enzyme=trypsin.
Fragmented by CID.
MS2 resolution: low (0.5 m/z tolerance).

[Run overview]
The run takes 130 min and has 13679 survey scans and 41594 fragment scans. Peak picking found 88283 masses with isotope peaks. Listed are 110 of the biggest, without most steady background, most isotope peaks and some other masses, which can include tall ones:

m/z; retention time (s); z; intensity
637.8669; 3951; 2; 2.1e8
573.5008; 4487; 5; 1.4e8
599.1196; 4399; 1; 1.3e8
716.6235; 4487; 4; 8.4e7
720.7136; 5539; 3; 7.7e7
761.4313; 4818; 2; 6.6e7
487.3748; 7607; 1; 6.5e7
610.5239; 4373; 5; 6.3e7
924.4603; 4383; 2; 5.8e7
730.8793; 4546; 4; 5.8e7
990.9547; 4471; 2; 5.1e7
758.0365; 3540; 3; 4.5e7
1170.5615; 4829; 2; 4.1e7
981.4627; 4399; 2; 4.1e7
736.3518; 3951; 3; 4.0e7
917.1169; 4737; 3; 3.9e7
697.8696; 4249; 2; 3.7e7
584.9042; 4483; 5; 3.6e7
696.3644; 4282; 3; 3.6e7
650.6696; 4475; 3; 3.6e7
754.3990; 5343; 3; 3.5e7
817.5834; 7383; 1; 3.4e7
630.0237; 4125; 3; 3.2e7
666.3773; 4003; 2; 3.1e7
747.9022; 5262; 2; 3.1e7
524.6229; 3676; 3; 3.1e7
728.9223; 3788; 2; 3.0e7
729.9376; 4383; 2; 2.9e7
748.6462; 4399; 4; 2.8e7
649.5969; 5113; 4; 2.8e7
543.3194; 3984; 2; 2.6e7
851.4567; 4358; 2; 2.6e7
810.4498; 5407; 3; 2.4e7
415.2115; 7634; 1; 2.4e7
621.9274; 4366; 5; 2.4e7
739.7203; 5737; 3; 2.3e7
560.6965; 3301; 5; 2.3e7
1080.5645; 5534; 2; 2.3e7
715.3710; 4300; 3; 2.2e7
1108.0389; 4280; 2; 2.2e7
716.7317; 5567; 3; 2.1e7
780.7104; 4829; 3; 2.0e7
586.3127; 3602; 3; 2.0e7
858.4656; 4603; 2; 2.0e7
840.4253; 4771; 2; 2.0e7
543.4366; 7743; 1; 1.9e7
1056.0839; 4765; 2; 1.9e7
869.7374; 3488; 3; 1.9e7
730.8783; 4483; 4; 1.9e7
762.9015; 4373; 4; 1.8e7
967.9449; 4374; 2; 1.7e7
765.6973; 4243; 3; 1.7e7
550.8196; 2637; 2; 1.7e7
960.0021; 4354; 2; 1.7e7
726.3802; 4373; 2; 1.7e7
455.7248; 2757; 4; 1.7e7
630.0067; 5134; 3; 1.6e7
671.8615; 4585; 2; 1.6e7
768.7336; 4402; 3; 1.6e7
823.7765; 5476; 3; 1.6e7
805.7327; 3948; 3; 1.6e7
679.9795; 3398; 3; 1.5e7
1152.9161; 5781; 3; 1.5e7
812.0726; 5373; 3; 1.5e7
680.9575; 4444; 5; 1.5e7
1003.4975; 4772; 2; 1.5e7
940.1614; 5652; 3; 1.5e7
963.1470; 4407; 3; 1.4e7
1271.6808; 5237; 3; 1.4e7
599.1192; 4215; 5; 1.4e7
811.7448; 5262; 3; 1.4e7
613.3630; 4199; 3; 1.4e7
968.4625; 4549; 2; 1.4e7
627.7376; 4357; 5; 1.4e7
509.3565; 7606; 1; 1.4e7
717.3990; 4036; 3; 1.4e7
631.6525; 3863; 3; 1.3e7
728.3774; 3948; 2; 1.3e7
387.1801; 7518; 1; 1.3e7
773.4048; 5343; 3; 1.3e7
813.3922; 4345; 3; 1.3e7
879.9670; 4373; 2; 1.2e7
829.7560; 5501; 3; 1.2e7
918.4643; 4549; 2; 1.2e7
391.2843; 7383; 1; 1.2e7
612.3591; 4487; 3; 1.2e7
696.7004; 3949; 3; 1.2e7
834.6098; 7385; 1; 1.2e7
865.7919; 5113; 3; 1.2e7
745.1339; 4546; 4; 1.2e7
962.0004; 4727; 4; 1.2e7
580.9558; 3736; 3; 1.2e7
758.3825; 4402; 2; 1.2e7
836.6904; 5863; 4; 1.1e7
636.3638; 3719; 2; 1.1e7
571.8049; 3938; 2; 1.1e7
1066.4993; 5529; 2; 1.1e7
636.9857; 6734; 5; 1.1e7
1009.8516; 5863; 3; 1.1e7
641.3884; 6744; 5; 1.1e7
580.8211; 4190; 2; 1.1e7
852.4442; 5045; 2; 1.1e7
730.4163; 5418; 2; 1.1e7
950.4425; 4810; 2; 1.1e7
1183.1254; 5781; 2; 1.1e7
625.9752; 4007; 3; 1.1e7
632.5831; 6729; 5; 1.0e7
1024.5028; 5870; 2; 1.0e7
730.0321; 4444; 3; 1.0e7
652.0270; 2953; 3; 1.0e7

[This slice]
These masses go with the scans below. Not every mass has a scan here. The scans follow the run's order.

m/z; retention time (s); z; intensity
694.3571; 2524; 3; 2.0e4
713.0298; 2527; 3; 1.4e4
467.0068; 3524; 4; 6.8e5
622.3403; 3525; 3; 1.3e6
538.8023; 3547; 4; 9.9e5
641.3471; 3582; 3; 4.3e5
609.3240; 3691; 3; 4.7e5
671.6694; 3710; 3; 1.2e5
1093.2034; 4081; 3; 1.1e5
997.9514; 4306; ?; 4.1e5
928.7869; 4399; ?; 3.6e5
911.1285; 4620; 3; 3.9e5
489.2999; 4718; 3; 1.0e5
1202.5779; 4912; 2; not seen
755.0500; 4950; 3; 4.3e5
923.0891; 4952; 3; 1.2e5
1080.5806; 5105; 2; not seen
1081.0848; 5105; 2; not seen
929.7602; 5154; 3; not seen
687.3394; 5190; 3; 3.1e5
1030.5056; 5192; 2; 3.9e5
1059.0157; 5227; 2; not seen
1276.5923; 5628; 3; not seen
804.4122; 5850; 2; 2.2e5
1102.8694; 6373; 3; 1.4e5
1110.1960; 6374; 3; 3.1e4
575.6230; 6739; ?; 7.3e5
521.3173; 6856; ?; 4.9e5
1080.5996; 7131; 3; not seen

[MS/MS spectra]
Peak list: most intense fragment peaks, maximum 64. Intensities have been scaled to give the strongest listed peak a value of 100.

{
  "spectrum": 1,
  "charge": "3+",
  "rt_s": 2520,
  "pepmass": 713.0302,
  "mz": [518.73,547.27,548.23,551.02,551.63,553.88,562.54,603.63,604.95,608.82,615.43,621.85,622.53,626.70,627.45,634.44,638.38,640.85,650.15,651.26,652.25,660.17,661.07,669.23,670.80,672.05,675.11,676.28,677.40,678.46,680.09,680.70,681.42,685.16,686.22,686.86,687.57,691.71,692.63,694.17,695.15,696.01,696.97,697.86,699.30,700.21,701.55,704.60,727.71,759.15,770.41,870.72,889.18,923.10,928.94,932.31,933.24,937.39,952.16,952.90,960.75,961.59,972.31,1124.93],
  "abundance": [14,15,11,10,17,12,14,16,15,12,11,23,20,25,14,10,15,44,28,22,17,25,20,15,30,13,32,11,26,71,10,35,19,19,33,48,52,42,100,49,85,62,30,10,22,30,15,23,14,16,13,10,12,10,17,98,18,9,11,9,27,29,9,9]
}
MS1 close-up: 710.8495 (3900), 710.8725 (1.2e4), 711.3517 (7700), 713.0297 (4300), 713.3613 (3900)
Peptide: (cam)-GC(cam)PQEKEQSFTIKPVGFK
Certainty: 25%
Runners-up: GC(cam)PQEKE(cam)QSFTIKPVGFK (5%); anything else (70%)
The site of the modification is ambiguous.
Identified fragments (first sequence): 518.73 y9^2+; 547.27 y5; 562.54 y10^2+; 626.70 y11^2+; 932.31 y16^2+

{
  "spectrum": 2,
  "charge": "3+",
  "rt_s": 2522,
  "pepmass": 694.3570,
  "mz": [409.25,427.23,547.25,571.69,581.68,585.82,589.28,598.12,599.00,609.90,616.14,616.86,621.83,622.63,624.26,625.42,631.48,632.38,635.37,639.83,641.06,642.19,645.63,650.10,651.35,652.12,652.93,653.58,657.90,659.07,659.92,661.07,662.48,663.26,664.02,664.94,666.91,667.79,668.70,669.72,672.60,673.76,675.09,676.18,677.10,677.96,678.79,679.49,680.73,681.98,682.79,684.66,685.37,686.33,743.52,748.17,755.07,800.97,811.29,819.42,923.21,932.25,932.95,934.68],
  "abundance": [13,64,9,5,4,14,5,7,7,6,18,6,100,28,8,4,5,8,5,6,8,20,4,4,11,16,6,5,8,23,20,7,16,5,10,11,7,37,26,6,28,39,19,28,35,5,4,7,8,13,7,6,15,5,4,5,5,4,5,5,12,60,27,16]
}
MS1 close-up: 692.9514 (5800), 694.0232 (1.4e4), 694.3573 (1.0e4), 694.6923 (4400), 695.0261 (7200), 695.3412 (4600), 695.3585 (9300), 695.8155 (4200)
Peptide: GC(cam)PQEKEQSFTIKPVGFK as its M+1 isotope
Certainty: 55%
Runners-up: anything else (45%)
Identified fragments: 547.25 y5; 621.83 y16^3+; 755.07 y13^2+; 819.42 y14^2+; 932.25 y16^2+

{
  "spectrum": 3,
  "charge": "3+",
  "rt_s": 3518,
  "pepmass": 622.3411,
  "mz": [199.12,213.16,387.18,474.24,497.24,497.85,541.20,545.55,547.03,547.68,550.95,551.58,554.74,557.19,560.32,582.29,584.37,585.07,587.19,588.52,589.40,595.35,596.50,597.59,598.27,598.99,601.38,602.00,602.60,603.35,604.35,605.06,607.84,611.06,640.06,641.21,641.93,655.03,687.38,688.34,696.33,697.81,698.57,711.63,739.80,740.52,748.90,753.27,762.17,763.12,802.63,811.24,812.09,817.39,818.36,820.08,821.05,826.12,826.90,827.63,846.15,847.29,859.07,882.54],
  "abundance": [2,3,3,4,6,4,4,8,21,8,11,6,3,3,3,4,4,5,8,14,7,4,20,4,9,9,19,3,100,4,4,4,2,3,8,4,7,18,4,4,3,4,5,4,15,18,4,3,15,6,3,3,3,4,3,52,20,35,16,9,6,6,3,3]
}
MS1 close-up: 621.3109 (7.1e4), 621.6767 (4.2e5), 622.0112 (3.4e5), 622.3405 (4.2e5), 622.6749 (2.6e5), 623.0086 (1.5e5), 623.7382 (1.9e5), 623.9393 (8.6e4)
Peptide: LLC(cam)GLLSDRLHISPDR
Certainty: 99%
Identified fragments: 474.24 y4; 497.24 y8^2+; 547.03 y14^3+; 557.19 b5; 587.19 y5; 598.27 y10^2+; 640.06 b11^2+; 655.03 y11^2+; 739.80 y13^2+ or b13^2+; 820.08 y14^2+

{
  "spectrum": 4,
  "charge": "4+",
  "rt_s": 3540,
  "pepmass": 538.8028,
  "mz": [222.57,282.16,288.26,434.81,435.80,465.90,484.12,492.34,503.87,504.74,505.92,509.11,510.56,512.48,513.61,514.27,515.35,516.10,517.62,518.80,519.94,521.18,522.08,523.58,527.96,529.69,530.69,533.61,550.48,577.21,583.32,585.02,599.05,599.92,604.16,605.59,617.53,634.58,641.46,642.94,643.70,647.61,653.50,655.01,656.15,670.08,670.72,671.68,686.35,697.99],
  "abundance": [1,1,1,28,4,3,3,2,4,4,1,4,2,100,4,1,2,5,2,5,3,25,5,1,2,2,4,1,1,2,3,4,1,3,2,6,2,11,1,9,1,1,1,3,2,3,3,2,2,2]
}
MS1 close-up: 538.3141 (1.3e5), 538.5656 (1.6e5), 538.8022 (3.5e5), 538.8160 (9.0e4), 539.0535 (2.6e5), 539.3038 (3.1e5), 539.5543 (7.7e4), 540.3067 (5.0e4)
Peptide: no peptide assigned

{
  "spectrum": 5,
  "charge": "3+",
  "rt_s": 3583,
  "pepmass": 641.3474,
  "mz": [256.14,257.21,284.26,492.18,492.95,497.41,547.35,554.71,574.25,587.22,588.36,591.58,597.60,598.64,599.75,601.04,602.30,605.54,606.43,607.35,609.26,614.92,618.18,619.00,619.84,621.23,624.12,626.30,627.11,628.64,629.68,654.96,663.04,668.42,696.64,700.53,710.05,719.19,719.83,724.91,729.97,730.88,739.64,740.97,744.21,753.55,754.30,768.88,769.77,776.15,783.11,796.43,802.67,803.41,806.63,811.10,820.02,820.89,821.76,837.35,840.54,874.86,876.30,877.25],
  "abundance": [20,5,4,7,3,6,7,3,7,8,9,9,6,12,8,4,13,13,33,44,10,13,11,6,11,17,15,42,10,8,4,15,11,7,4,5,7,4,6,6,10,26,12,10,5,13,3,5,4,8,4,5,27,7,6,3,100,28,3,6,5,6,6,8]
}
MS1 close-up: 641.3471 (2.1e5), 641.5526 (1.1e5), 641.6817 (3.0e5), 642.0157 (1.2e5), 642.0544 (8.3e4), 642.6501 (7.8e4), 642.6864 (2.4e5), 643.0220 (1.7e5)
Against scan 3, the neutral mass is about 57.02 Da heavier. Shared peaks include that scan's y5, y8^2+, y10^2+, y11^2+ and y14^2+. Moved by the same mass, divided by the ion's charge: that scan's b11^2+ to 668.42.
Peptide: (cam)-LLC(cam)GLLSDRLHISPDR
Certainty: 75%
Runners-up: anything else (25%)
Identified fragments: 256.14 a2; 284.26 b2; 497.41 y8^2+; 587.22 y5; 598.64 y10^2+; 654.96 y11^2+; 668.42 b11^2+; 724.91 b12^2+; 796.43 b7-H2O; 820.02 y14^2+; 837.35 y7

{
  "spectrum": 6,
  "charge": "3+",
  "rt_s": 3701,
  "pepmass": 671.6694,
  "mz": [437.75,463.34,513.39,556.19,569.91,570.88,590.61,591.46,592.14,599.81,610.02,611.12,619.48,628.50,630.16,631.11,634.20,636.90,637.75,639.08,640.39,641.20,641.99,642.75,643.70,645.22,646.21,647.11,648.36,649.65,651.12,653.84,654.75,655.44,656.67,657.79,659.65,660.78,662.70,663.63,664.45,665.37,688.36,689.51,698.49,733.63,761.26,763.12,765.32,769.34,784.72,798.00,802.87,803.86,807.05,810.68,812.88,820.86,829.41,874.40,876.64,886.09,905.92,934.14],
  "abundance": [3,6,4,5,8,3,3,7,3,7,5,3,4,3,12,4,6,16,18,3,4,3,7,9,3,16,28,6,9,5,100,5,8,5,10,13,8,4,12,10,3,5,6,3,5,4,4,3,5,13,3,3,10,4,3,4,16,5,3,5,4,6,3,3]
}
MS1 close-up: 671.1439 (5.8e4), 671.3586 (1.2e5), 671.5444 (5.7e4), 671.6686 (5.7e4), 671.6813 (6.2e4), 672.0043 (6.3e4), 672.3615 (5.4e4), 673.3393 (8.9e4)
Peptide: (cam)-LEMDLKDLEAHIDTANK
Certainty: 5%
Runners-up: LEM(cam)DLKDLEAHIDTANK (5%); LEMDLKD(cam)LEAHIDTANK (5%); LEMD(cam)LKDLEAHIDTANK (5%); anything else (80%)
The site of the modification is ambiguous.
Identified fragments (first sequence): 769.34 b6-H2O

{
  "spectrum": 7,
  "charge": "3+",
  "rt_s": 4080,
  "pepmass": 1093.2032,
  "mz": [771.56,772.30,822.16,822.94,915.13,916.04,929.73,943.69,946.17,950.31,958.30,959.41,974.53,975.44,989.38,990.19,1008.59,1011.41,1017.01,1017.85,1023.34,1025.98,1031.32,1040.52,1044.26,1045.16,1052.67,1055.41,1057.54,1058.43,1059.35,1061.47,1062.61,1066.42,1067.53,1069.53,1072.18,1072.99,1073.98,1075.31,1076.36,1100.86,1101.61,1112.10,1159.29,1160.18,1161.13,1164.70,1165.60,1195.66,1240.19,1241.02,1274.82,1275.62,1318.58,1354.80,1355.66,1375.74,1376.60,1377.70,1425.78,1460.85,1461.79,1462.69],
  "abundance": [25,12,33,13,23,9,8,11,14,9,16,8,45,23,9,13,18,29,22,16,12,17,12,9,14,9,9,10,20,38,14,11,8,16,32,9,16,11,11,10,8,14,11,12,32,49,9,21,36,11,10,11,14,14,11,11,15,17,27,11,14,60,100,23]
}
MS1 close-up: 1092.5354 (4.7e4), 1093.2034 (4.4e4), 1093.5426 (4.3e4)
Peptide: LNQPDC(cam)GYGAGGASVSVTPAQRDNLIQMLSR as its M+2 isotope
Certainty: 90%
Identified fragments: 822.16 y14^2+; 915.13 y16^2+; 974.53 y8; 975.44 y8 13C; 1058.43 b10-H2O; 1059.35 b10-H2O 13C; 1072.18 y20^2+; 1100.86 y21^2+; 1164.70 y23^2+; 1274.82 y25^2+; 1354.80 y26^2+; 1460.85 y28^2+

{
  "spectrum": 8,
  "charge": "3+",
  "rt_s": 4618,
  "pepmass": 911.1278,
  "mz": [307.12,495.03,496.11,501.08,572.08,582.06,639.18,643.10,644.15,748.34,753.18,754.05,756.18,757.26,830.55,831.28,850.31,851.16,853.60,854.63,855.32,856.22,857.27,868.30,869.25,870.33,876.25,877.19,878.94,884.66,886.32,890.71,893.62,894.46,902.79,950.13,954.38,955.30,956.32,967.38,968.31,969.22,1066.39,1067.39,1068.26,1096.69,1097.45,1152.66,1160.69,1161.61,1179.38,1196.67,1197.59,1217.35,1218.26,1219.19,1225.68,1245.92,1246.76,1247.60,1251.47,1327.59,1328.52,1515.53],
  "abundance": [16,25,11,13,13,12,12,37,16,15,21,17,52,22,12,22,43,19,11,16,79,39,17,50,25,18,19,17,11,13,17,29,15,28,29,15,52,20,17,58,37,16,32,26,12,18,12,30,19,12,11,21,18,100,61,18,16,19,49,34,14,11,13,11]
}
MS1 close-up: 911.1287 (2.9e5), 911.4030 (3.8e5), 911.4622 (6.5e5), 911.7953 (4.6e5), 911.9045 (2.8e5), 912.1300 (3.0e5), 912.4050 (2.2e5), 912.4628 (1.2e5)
Peptide: (cam)-LQIQC(cam)VVEDDKVGTDLLEEEITK
Certainty: 35%
Runners-up: anything else (65%)
Identified fragments: 748.34 y6; 854.63 y22^3+; 967.38 y17^2+; 1096.69 y19^2+; 1160.69 y20^2+; 1217.35 y21^2+

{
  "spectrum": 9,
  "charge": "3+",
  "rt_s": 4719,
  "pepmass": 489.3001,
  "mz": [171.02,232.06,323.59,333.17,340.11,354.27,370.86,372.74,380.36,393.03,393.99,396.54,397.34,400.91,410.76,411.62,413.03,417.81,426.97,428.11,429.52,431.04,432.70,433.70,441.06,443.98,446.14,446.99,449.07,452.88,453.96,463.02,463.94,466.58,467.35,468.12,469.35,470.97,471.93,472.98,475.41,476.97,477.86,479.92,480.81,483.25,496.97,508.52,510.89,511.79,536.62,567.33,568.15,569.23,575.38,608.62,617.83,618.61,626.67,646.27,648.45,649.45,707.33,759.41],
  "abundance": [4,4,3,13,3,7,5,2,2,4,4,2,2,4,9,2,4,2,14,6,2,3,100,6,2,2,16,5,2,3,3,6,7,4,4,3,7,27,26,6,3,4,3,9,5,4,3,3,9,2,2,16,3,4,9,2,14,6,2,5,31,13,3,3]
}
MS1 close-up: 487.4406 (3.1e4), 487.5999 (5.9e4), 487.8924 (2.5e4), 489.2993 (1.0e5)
Peptide: GLPVRAILAELTGR
Certainty: 99%
Identified fragments: 171.02 b2; 232.06 y2; 333.17 y3; 410.76 b8^2+; 432.70 y12^3+; 446.14 y4; 446.99 y4 13C; 510.89 b10^2+; 567.33 b11^2+; 575.38 y5; 617.83 b12^2+; 648.45 y12^2+; 707.33 b7; 759.41 y7

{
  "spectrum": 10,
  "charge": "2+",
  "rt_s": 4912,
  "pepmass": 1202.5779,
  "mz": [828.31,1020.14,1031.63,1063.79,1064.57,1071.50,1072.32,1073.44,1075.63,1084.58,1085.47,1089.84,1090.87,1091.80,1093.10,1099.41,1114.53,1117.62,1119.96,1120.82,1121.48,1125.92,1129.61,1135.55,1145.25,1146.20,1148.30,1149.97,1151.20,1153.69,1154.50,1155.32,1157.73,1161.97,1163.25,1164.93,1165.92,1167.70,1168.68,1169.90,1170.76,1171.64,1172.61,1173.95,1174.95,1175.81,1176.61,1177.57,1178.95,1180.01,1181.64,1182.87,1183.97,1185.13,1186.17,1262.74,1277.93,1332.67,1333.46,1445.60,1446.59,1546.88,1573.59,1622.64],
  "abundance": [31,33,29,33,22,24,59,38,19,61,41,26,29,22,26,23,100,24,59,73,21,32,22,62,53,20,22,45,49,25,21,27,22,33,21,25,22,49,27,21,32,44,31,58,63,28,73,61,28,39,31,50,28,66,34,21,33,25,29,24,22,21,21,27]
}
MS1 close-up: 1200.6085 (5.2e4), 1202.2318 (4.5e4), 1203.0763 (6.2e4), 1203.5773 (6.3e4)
Peptide: (cam)-ARGEELDEDLFLQLTGGHEAF
Certainty: 25%
Runners-up: ARGEELD(cam)EDLFLQLTGGHEAF (10%); ARGEE(cam)LDEDLFLQLTGGHEAF (5%); ARGE(cam)ELDEDLFLQLTGGHEAF (5%); anything else (55%)
The site of the modification is ambiguous.
Identified fragments (first sequence): 828.31 b7; 1072.32 y10 or b9; 1332.67 y12; 1445.60 b12; 1446.59 b12 13C; 1573.59 b13

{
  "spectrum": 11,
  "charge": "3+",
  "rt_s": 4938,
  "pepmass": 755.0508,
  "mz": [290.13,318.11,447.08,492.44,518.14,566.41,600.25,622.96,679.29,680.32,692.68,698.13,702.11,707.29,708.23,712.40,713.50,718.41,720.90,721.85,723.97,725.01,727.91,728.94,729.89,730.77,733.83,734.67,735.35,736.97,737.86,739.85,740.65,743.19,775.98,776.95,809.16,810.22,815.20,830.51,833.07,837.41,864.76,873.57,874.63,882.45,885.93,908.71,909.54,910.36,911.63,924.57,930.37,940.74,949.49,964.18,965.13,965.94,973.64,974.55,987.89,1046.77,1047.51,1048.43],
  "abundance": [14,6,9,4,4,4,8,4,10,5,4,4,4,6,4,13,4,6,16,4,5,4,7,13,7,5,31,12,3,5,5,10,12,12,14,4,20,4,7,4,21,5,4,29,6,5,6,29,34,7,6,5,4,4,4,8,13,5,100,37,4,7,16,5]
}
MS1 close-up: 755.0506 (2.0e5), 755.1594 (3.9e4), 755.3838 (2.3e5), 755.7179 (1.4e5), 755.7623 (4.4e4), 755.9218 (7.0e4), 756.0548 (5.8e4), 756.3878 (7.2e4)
Peptide: (cam)-LFEAEEQDLFRDIQSLPR
Certainty: 85%
Runners-up: anything else (15%)
Identified fragments: 290.13 a2; 318.11 b2; 447.08 b3; 518.14 b4; 600.25 y5; 622.96 y10^2+; 718.41 b11^2+; 775.98 b12^2+; 809.16 y13^2+; 873.57 y14^2+; 908.71 y15^2+; 973.64 y16^2+; 1047.51 y17^2+

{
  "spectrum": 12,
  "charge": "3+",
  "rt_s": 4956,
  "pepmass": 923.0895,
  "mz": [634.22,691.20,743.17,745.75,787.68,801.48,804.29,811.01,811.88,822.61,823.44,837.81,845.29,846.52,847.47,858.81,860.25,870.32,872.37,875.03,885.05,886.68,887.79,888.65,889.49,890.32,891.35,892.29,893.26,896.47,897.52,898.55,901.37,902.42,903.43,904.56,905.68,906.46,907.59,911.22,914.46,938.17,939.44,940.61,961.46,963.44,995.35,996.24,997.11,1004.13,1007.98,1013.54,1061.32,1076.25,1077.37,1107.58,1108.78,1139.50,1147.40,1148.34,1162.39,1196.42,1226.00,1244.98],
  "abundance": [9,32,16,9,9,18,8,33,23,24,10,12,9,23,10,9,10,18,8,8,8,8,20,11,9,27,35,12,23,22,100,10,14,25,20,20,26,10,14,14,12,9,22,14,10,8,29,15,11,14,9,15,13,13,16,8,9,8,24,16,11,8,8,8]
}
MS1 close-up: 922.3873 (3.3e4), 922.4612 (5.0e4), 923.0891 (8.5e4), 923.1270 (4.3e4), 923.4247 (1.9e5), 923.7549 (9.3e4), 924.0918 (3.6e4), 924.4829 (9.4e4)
Peptide: EELEELFADAPSLGAEAGDTDMSIEK
Certainty: 90%
Identified fragments: 743.17 b6; 811.01 y16^2+; 846.52 y17^2+; 886.68 b17^2+; 890.32 b7; 938.17 y8; 939.44 y19^2+; 961.46 b8; 995.35 y9; 996.24 y9 13C; 1076.25 b9; 1147.40 b10; 1148.34 b10 13C

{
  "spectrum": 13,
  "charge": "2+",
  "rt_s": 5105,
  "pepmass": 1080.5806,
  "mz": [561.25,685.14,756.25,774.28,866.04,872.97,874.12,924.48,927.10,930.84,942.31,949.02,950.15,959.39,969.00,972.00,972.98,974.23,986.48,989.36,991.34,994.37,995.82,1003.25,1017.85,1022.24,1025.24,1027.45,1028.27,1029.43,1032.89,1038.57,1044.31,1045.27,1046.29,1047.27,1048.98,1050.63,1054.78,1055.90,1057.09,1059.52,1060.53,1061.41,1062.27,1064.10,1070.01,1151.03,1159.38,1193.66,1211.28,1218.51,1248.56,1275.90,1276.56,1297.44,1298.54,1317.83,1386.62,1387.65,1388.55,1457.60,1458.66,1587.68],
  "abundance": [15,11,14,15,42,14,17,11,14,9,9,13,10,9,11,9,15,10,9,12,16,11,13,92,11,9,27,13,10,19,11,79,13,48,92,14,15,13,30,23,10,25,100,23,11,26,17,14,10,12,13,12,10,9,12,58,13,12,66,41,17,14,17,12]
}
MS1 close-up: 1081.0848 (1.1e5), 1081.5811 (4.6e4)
Peptide: SLLFLEAPASGEASLLSEGLR
Certainty: 90%
Identified fragments: 561.25 y5; 756.25 b7-H2O; 774.28 b7; 924.48 b9-H2O; 942.31 b9; 1029.43 b10; 1218.51 y12; 1386.62 y14; 1387.65 y14 13C; 1457.60 y15; 1458.66 a15

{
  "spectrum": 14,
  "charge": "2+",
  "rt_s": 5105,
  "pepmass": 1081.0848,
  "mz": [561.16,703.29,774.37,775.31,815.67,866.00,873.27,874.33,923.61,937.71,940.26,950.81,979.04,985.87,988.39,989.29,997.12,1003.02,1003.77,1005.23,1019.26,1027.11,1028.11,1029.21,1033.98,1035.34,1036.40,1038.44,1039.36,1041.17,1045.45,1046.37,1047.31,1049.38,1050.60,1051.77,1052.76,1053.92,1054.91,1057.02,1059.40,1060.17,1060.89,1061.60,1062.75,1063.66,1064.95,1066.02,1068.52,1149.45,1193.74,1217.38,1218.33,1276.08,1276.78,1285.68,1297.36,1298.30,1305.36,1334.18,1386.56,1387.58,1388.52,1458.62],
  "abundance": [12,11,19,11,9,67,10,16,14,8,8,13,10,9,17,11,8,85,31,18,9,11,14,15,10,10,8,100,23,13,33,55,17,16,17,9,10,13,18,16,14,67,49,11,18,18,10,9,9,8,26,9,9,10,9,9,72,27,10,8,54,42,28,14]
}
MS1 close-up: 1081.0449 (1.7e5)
Peptide: unidentified

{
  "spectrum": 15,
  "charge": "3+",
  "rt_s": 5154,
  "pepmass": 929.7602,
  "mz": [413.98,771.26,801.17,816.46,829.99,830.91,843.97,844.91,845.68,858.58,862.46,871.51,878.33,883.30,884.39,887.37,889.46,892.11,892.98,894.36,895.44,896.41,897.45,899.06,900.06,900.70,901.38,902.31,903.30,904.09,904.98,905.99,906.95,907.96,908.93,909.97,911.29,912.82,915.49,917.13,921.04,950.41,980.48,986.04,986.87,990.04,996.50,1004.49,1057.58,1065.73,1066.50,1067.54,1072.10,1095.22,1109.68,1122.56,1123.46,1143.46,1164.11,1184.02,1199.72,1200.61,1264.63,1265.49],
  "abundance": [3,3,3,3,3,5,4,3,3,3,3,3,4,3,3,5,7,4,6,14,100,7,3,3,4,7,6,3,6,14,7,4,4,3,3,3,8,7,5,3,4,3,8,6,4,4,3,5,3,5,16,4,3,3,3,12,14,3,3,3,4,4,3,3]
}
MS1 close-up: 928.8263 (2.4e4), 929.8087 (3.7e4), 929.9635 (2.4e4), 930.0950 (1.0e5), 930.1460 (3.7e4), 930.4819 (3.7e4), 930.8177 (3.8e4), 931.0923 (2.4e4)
Peptide: SN(deam)GGNLLC(cam)AVDESNDHVLSVWDWAK
Certainty: 45%
Runners-up: SNGGNLLC(cam)AVDESN(deam)DHVLSVWDWAK (10%); anything else (45%)
The site of the modification is ambiguous.
Identified fragments (first sequence): 950.41 y16^2+; 986.04 y17^2+; 1004.49 y8; 1122.56 y19^2+; 1264.63 y22^2+

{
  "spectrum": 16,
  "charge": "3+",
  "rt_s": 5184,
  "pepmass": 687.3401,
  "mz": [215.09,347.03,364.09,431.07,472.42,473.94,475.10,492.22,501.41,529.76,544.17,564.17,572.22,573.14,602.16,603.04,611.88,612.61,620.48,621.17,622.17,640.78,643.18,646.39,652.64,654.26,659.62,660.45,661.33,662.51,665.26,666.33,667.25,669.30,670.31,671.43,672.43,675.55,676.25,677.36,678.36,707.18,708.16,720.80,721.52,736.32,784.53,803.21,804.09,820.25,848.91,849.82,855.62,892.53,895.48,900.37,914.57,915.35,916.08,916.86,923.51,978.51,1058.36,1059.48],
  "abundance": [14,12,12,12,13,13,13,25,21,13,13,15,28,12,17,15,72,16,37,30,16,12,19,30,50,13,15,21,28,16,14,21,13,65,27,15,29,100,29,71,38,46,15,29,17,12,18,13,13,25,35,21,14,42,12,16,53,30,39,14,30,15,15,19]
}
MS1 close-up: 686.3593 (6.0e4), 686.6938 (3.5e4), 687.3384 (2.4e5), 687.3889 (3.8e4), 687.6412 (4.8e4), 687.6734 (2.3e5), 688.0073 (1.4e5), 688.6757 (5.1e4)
Peptide: TIDIEPDIETLLSQQSGNS
Certainty: 99%
Identified fragments: 215.09 b2; 347.03 y4-NH3; 364.09 y4; 475.10 y5-NH3; 492.22 y5; 564.17 b10^2+; 572.22 b5; 573.14 b5 13C; 602.16 y6-H2O; 611.88 b11-H2O^2+; 621.17 b11^2+; 669.30 b6; 670.31 b6 13C; 677.36 b12^2+; 707.18 y7; 708.16 y7 13C; 720.80 b13^2+; 820.25 y8; 848.91 b15^2+; 892.53 b16^2+

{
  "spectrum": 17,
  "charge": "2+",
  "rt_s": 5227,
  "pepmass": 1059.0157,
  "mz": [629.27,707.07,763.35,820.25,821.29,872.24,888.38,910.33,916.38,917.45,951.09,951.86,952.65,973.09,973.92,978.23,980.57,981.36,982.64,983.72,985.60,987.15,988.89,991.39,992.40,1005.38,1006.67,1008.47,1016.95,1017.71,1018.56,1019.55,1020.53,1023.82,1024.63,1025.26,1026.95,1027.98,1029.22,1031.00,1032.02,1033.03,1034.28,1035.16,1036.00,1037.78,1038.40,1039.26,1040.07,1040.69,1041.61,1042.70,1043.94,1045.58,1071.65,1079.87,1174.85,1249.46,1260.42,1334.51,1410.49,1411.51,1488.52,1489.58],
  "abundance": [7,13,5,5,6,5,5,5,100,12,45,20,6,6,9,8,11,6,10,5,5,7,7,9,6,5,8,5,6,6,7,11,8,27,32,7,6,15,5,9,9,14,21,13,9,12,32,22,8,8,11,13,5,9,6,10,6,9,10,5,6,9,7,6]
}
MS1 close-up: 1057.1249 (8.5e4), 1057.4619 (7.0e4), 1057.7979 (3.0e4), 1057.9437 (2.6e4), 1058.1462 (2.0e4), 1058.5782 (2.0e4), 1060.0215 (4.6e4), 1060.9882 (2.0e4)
Peptide: (cam)-TIDIEPDIETLLSQQSGNS
Certainty: 35%
Runners-up: anything else (65%)
Identified fragments: 629.27 b5; 707.07 y7; 820.25 y8; 916.38 y9-NH3; 917.45 y9-NH3 13C; 1034.28 y10; 1035.16 y10 13C

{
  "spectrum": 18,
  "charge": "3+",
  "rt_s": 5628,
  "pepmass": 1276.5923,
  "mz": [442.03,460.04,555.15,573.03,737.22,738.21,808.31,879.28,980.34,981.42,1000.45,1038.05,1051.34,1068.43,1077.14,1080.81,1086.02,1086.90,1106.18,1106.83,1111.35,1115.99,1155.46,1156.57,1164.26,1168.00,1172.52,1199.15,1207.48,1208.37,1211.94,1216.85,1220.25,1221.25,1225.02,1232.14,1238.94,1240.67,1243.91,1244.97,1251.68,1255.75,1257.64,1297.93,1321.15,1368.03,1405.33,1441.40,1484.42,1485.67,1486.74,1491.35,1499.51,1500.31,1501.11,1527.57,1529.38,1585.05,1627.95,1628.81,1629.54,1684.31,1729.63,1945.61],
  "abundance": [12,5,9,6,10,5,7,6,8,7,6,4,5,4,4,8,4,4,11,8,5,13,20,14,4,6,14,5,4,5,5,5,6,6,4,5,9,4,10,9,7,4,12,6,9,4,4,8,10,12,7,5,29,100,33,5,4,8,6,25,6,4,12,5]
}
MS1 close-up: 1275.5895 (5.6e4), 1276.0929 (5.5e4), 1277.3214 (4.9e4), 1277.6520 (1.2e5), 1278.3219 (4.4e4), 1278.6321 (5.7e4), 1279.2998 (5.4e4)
Peptide: GGSEDPEESWENLVSDEDLAALSLEPTSAEDLAPVR
Certainty: 60%
Runners-up: anything else (40%)
Identified fragments: 442.03 y4; 555.15 y5; 1106.18 y21^2+; 1115.99 b21^2+; 1155.46 y11; 1156.57 y11 13C; 1172.52 b22^2+; 1484.42 y14; 1529.38 b14; 1729.63 b33^2+

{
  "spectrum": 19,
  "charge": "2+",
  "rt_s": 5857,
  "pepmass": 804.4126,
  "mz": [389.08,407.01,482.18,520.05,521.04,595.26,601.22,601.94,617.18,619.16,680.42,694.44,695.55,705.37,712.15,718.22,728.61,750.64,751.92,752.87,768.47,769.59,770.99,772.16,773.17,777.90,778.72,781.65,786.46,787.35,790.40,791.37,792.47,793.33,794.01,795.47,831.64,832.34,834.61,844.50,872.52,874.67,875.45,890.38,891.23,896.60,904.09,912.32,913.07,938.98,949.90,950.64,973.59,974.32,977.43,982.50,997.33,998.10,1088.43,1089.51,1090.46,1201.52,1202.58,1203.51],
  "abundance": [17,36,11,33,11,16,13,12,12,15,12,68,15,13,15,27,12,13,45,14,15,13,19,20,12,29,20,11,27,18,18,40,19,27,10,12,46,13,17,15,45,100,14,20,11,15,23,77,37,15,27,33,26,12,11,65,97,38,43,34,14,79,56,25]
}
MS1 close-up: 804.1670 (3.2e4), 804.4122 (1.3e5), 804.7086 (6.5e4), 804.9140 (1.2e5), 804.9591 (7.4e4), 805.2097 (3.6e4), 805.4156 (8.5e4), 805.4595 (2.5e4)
Peptide: TDIAAFVKEILGEDS
Certainty: 90%
Identified fragments: 407.01 y4; 520.05 y5; 521.04 y5 13C; 601.22 b6-H2O or b11^2+; 619.16 b6; 694.44 b13^2+; 718.22 b7; 751.92 b14^2+; 795.47 parent-H2O^2+; 890.38 y8; 891.23 y8 13C; 1088.43 b10; 1089.51 b10 13C; 1201.52 b11; 1202.58 b11 13C

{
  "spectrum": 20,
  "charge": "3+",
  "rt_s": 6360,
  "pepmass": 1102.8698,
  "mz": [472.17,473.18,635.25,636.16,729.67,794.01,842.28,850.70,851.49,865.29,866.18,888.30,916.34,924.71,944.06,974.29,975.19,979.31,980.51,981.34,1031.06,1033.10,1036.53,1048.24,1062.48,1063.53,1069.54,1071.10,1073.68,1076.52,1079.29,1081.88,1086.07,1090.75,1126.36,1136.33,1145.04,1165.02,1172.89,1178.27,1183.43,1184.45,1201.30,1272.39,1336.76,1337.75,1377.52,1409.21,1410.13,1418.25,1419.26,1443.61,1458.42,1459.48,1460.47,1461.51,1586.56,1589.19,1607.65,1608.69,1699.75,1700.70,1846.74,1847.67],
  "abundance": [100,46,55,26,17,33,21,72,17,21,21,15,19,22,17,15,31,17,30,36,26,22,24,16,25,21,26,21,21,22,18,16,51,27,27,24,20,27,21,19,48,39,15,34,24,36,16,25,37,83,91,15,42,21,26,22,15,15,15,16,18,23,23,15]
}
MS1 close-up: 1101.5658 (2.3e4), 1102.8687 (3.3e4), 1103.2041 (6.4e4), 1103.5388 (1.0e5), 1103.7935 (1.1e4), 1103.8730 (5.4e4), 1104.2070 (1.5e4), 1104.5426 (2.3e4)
Peptide: AFAGDIANQLATDAVQIFGGYGFNTEYPVEK
Certainty: 90%
Identified fragments: 472.17 y4; 635.25 y5; 636.16 y5 13C; 729.67 b15^2+; 794.01 b16^2+; 850.70 b17^2+; 865.29 y7; 888.30 b9; 924.71 y16^2+; 974.29 y17^2+; 979.31 y8; 981.34 b20^2+; 1062.48 b21^2+; 1081.88 b22-H2O^2+; 1090.75 b22^2+; 1126.36 y9; 1165.02 b23^2+; 1183.43 y10; 1184.45 y10 13C; 1272.39 b25^2+; 1336.76 b26^2+; 1409.21 b27-H2O^2+; 1418.25 b27^2+; 1460.47 y13; 1461.51 y13 13C; 1586.56 b16; 1607.65 y14; 1608.69 y14 13C; 1699.75 b17; 1700.70 b17 13C; 1846.74 b18; 1847.67 b18 13C

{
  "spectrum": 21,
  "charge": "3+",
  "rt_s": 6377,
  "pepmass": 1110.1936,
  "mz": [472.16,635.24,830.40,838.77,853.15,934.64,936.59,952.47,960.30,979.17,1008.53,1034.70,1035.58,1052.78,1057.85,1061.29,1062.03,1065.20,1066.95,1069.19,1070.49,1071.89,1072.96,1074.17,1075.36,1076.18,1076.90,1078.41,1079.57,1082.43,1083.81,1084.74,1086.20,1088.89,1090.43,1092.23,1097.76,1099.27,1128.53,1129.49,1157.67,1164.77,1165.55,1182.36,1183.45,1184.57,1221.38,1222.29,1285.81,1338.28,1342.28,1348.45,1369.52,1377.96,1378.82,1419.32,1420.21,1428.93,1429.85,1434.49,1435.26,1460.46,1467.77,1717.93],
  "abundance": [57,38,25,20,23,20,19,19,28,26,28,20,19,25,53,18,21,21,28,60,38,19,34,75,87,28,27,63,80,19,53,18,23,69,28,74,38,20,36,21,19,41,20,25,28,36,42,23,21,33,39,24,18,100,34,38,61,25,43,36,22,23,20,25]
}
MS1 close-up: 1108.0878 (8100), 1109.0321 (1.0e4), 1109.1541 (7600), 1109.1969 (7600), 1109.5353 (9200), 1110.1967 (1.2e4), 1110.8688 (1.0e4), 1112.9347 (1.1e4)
Peptide: AFAGDIANQLATDAVQIFGGYGFNTEYPVEK with a sodium ion in place of a proton (+21.982 Da); the site is not settled
Certainty: 40%
Runners-up: anything else (60%)
Identified fragments: 472.16 y4; 635.24 y5; 979.17 y8; 1078.41 y19^2+; 1164.77 y21^2+; 1183.45 y10; 1221.38 y22^2+; 1342.28 y24^2+; 1377.96 y25^2+; 1420.21 b27-H2O^2+; 1428.93 b27^2+; 1434.49 y26^2+; 1460.46 y13

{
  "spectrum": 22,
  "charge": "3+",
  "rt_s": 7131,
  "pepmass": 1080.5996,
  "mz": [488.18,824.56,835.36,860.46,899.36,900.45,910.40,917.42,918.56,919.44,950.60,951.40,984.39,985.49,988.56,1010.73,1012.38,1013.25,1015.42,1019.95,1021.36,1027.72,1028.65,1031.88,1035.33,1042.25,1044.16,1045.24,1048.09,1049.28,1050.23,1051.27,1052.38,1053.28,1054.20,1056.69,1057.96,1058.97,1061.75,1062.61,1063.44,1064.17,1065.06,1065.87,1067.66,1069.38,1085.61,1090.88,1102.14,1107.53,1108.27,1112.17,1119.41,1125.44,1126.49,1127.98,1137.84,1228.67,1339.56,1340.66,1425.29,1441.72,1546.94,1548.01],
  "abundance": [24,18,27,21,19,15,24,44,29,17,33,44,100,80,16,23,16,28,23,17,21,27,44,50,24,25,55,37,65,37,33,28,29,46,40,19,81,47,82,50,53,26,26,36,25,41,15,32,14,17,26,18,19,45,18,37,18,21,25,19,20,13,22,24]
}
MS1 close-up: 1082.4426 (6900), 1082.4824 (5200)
Peptide: SENVQDLLLLDVTPLSLGIETAGGVMTVLIK as its M+1 isotope
Certainty: 70%
Runners-up: anything else (30%)
Identified fragments: 860.46 y8; 899.36 b8; 917.42 y9; 918.56 y9 13C; 950.60 y19^2+; 988.56 y10; 1012.38 b9; 1057.96 y21^2+; 1107.53 b10-H2O; 1125.44 b10; 1126.49 b10 13C; 1339.56 b12; 1340.66 b12 13C; 1546.94 b30^2+

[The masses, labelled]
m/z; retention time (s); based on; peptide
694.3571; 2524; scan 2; GC(cam)PQEKEQSFTIKPVGFK as its M+1 isotope (uncertain)
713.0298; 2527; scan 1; (cam)-GC(cam)PQEKEQSFTIKPVGFK (only a guess)
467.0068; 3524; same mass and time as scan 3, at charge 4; LLC(cam)GLLSDRLHISPDR
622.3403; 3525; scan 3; LLC(cam)GLLSDRLHISPDR
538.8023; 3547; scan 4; no label
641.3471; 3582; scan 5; (cam)-LLC(cam)GLLSDRLHISPDR (uncertain)
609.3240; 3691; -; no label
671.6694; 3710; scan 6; (cam)-LEMDLKDLEAHIDTANK (only a guess)
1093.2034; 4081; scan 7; LNQPDC(cam)GYGAGGASVSVTPAQRDNLIQMLSR as its M+2 isotope
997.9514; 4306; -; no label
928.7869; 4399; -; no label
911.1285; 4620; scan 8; (cam)-LQIQC(cam)VVEDDKVGTDLLEEEITK (only a guess)
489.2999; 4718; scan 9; GLPVRAILAELTGR
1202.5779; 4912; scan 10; (cam)-ARGEELDEDLFLQLTGGHEAF (only a guess)
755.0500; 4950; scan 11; (cam)-LFEAEEQDLFRDIQSLPR
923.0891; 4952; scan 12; EELEELFADAPSLGAEAGDTDMSIEK
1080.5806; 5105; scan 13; SLLFLEAPASGEASLLSEGLR
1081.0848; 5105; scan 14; no label
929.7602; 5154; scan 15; SN(deam)GGNLLC(cam)AVDESNDHVLSVWDWAK (only a guess)
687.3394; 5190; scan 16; TIDIEPDIETLLSQQSGNS
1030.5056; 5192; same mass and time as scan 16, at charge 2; TIDIEPDIETLLSQQSGNS
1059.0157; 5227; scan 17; (cam)-TIDIEPDIETLLSQQSGNS (only a guess)
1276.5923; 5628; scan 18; GGSEDPEESWENLVSDEDLAALSLEPTSAEDLAPVR (uncertain)
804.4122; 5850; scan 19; TDIAAFVKEILGEDS
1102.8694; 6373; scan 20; AFAGDIANQLATDAVQIFGGYGFNTEYPVEK
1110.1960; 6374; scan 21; AFAGDIANQLATDAVQIFGGYGFNTEYPVEK and a sodium ion in place of a proton (+21.982 Da), position not fixed by the fragments (only a guess)
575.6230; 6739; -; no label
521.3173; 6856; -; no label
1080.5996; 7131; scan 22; SENVQDLLLLDVTPLSLGIETAGGVMTVLIK as its M+1 isotope (uncertain)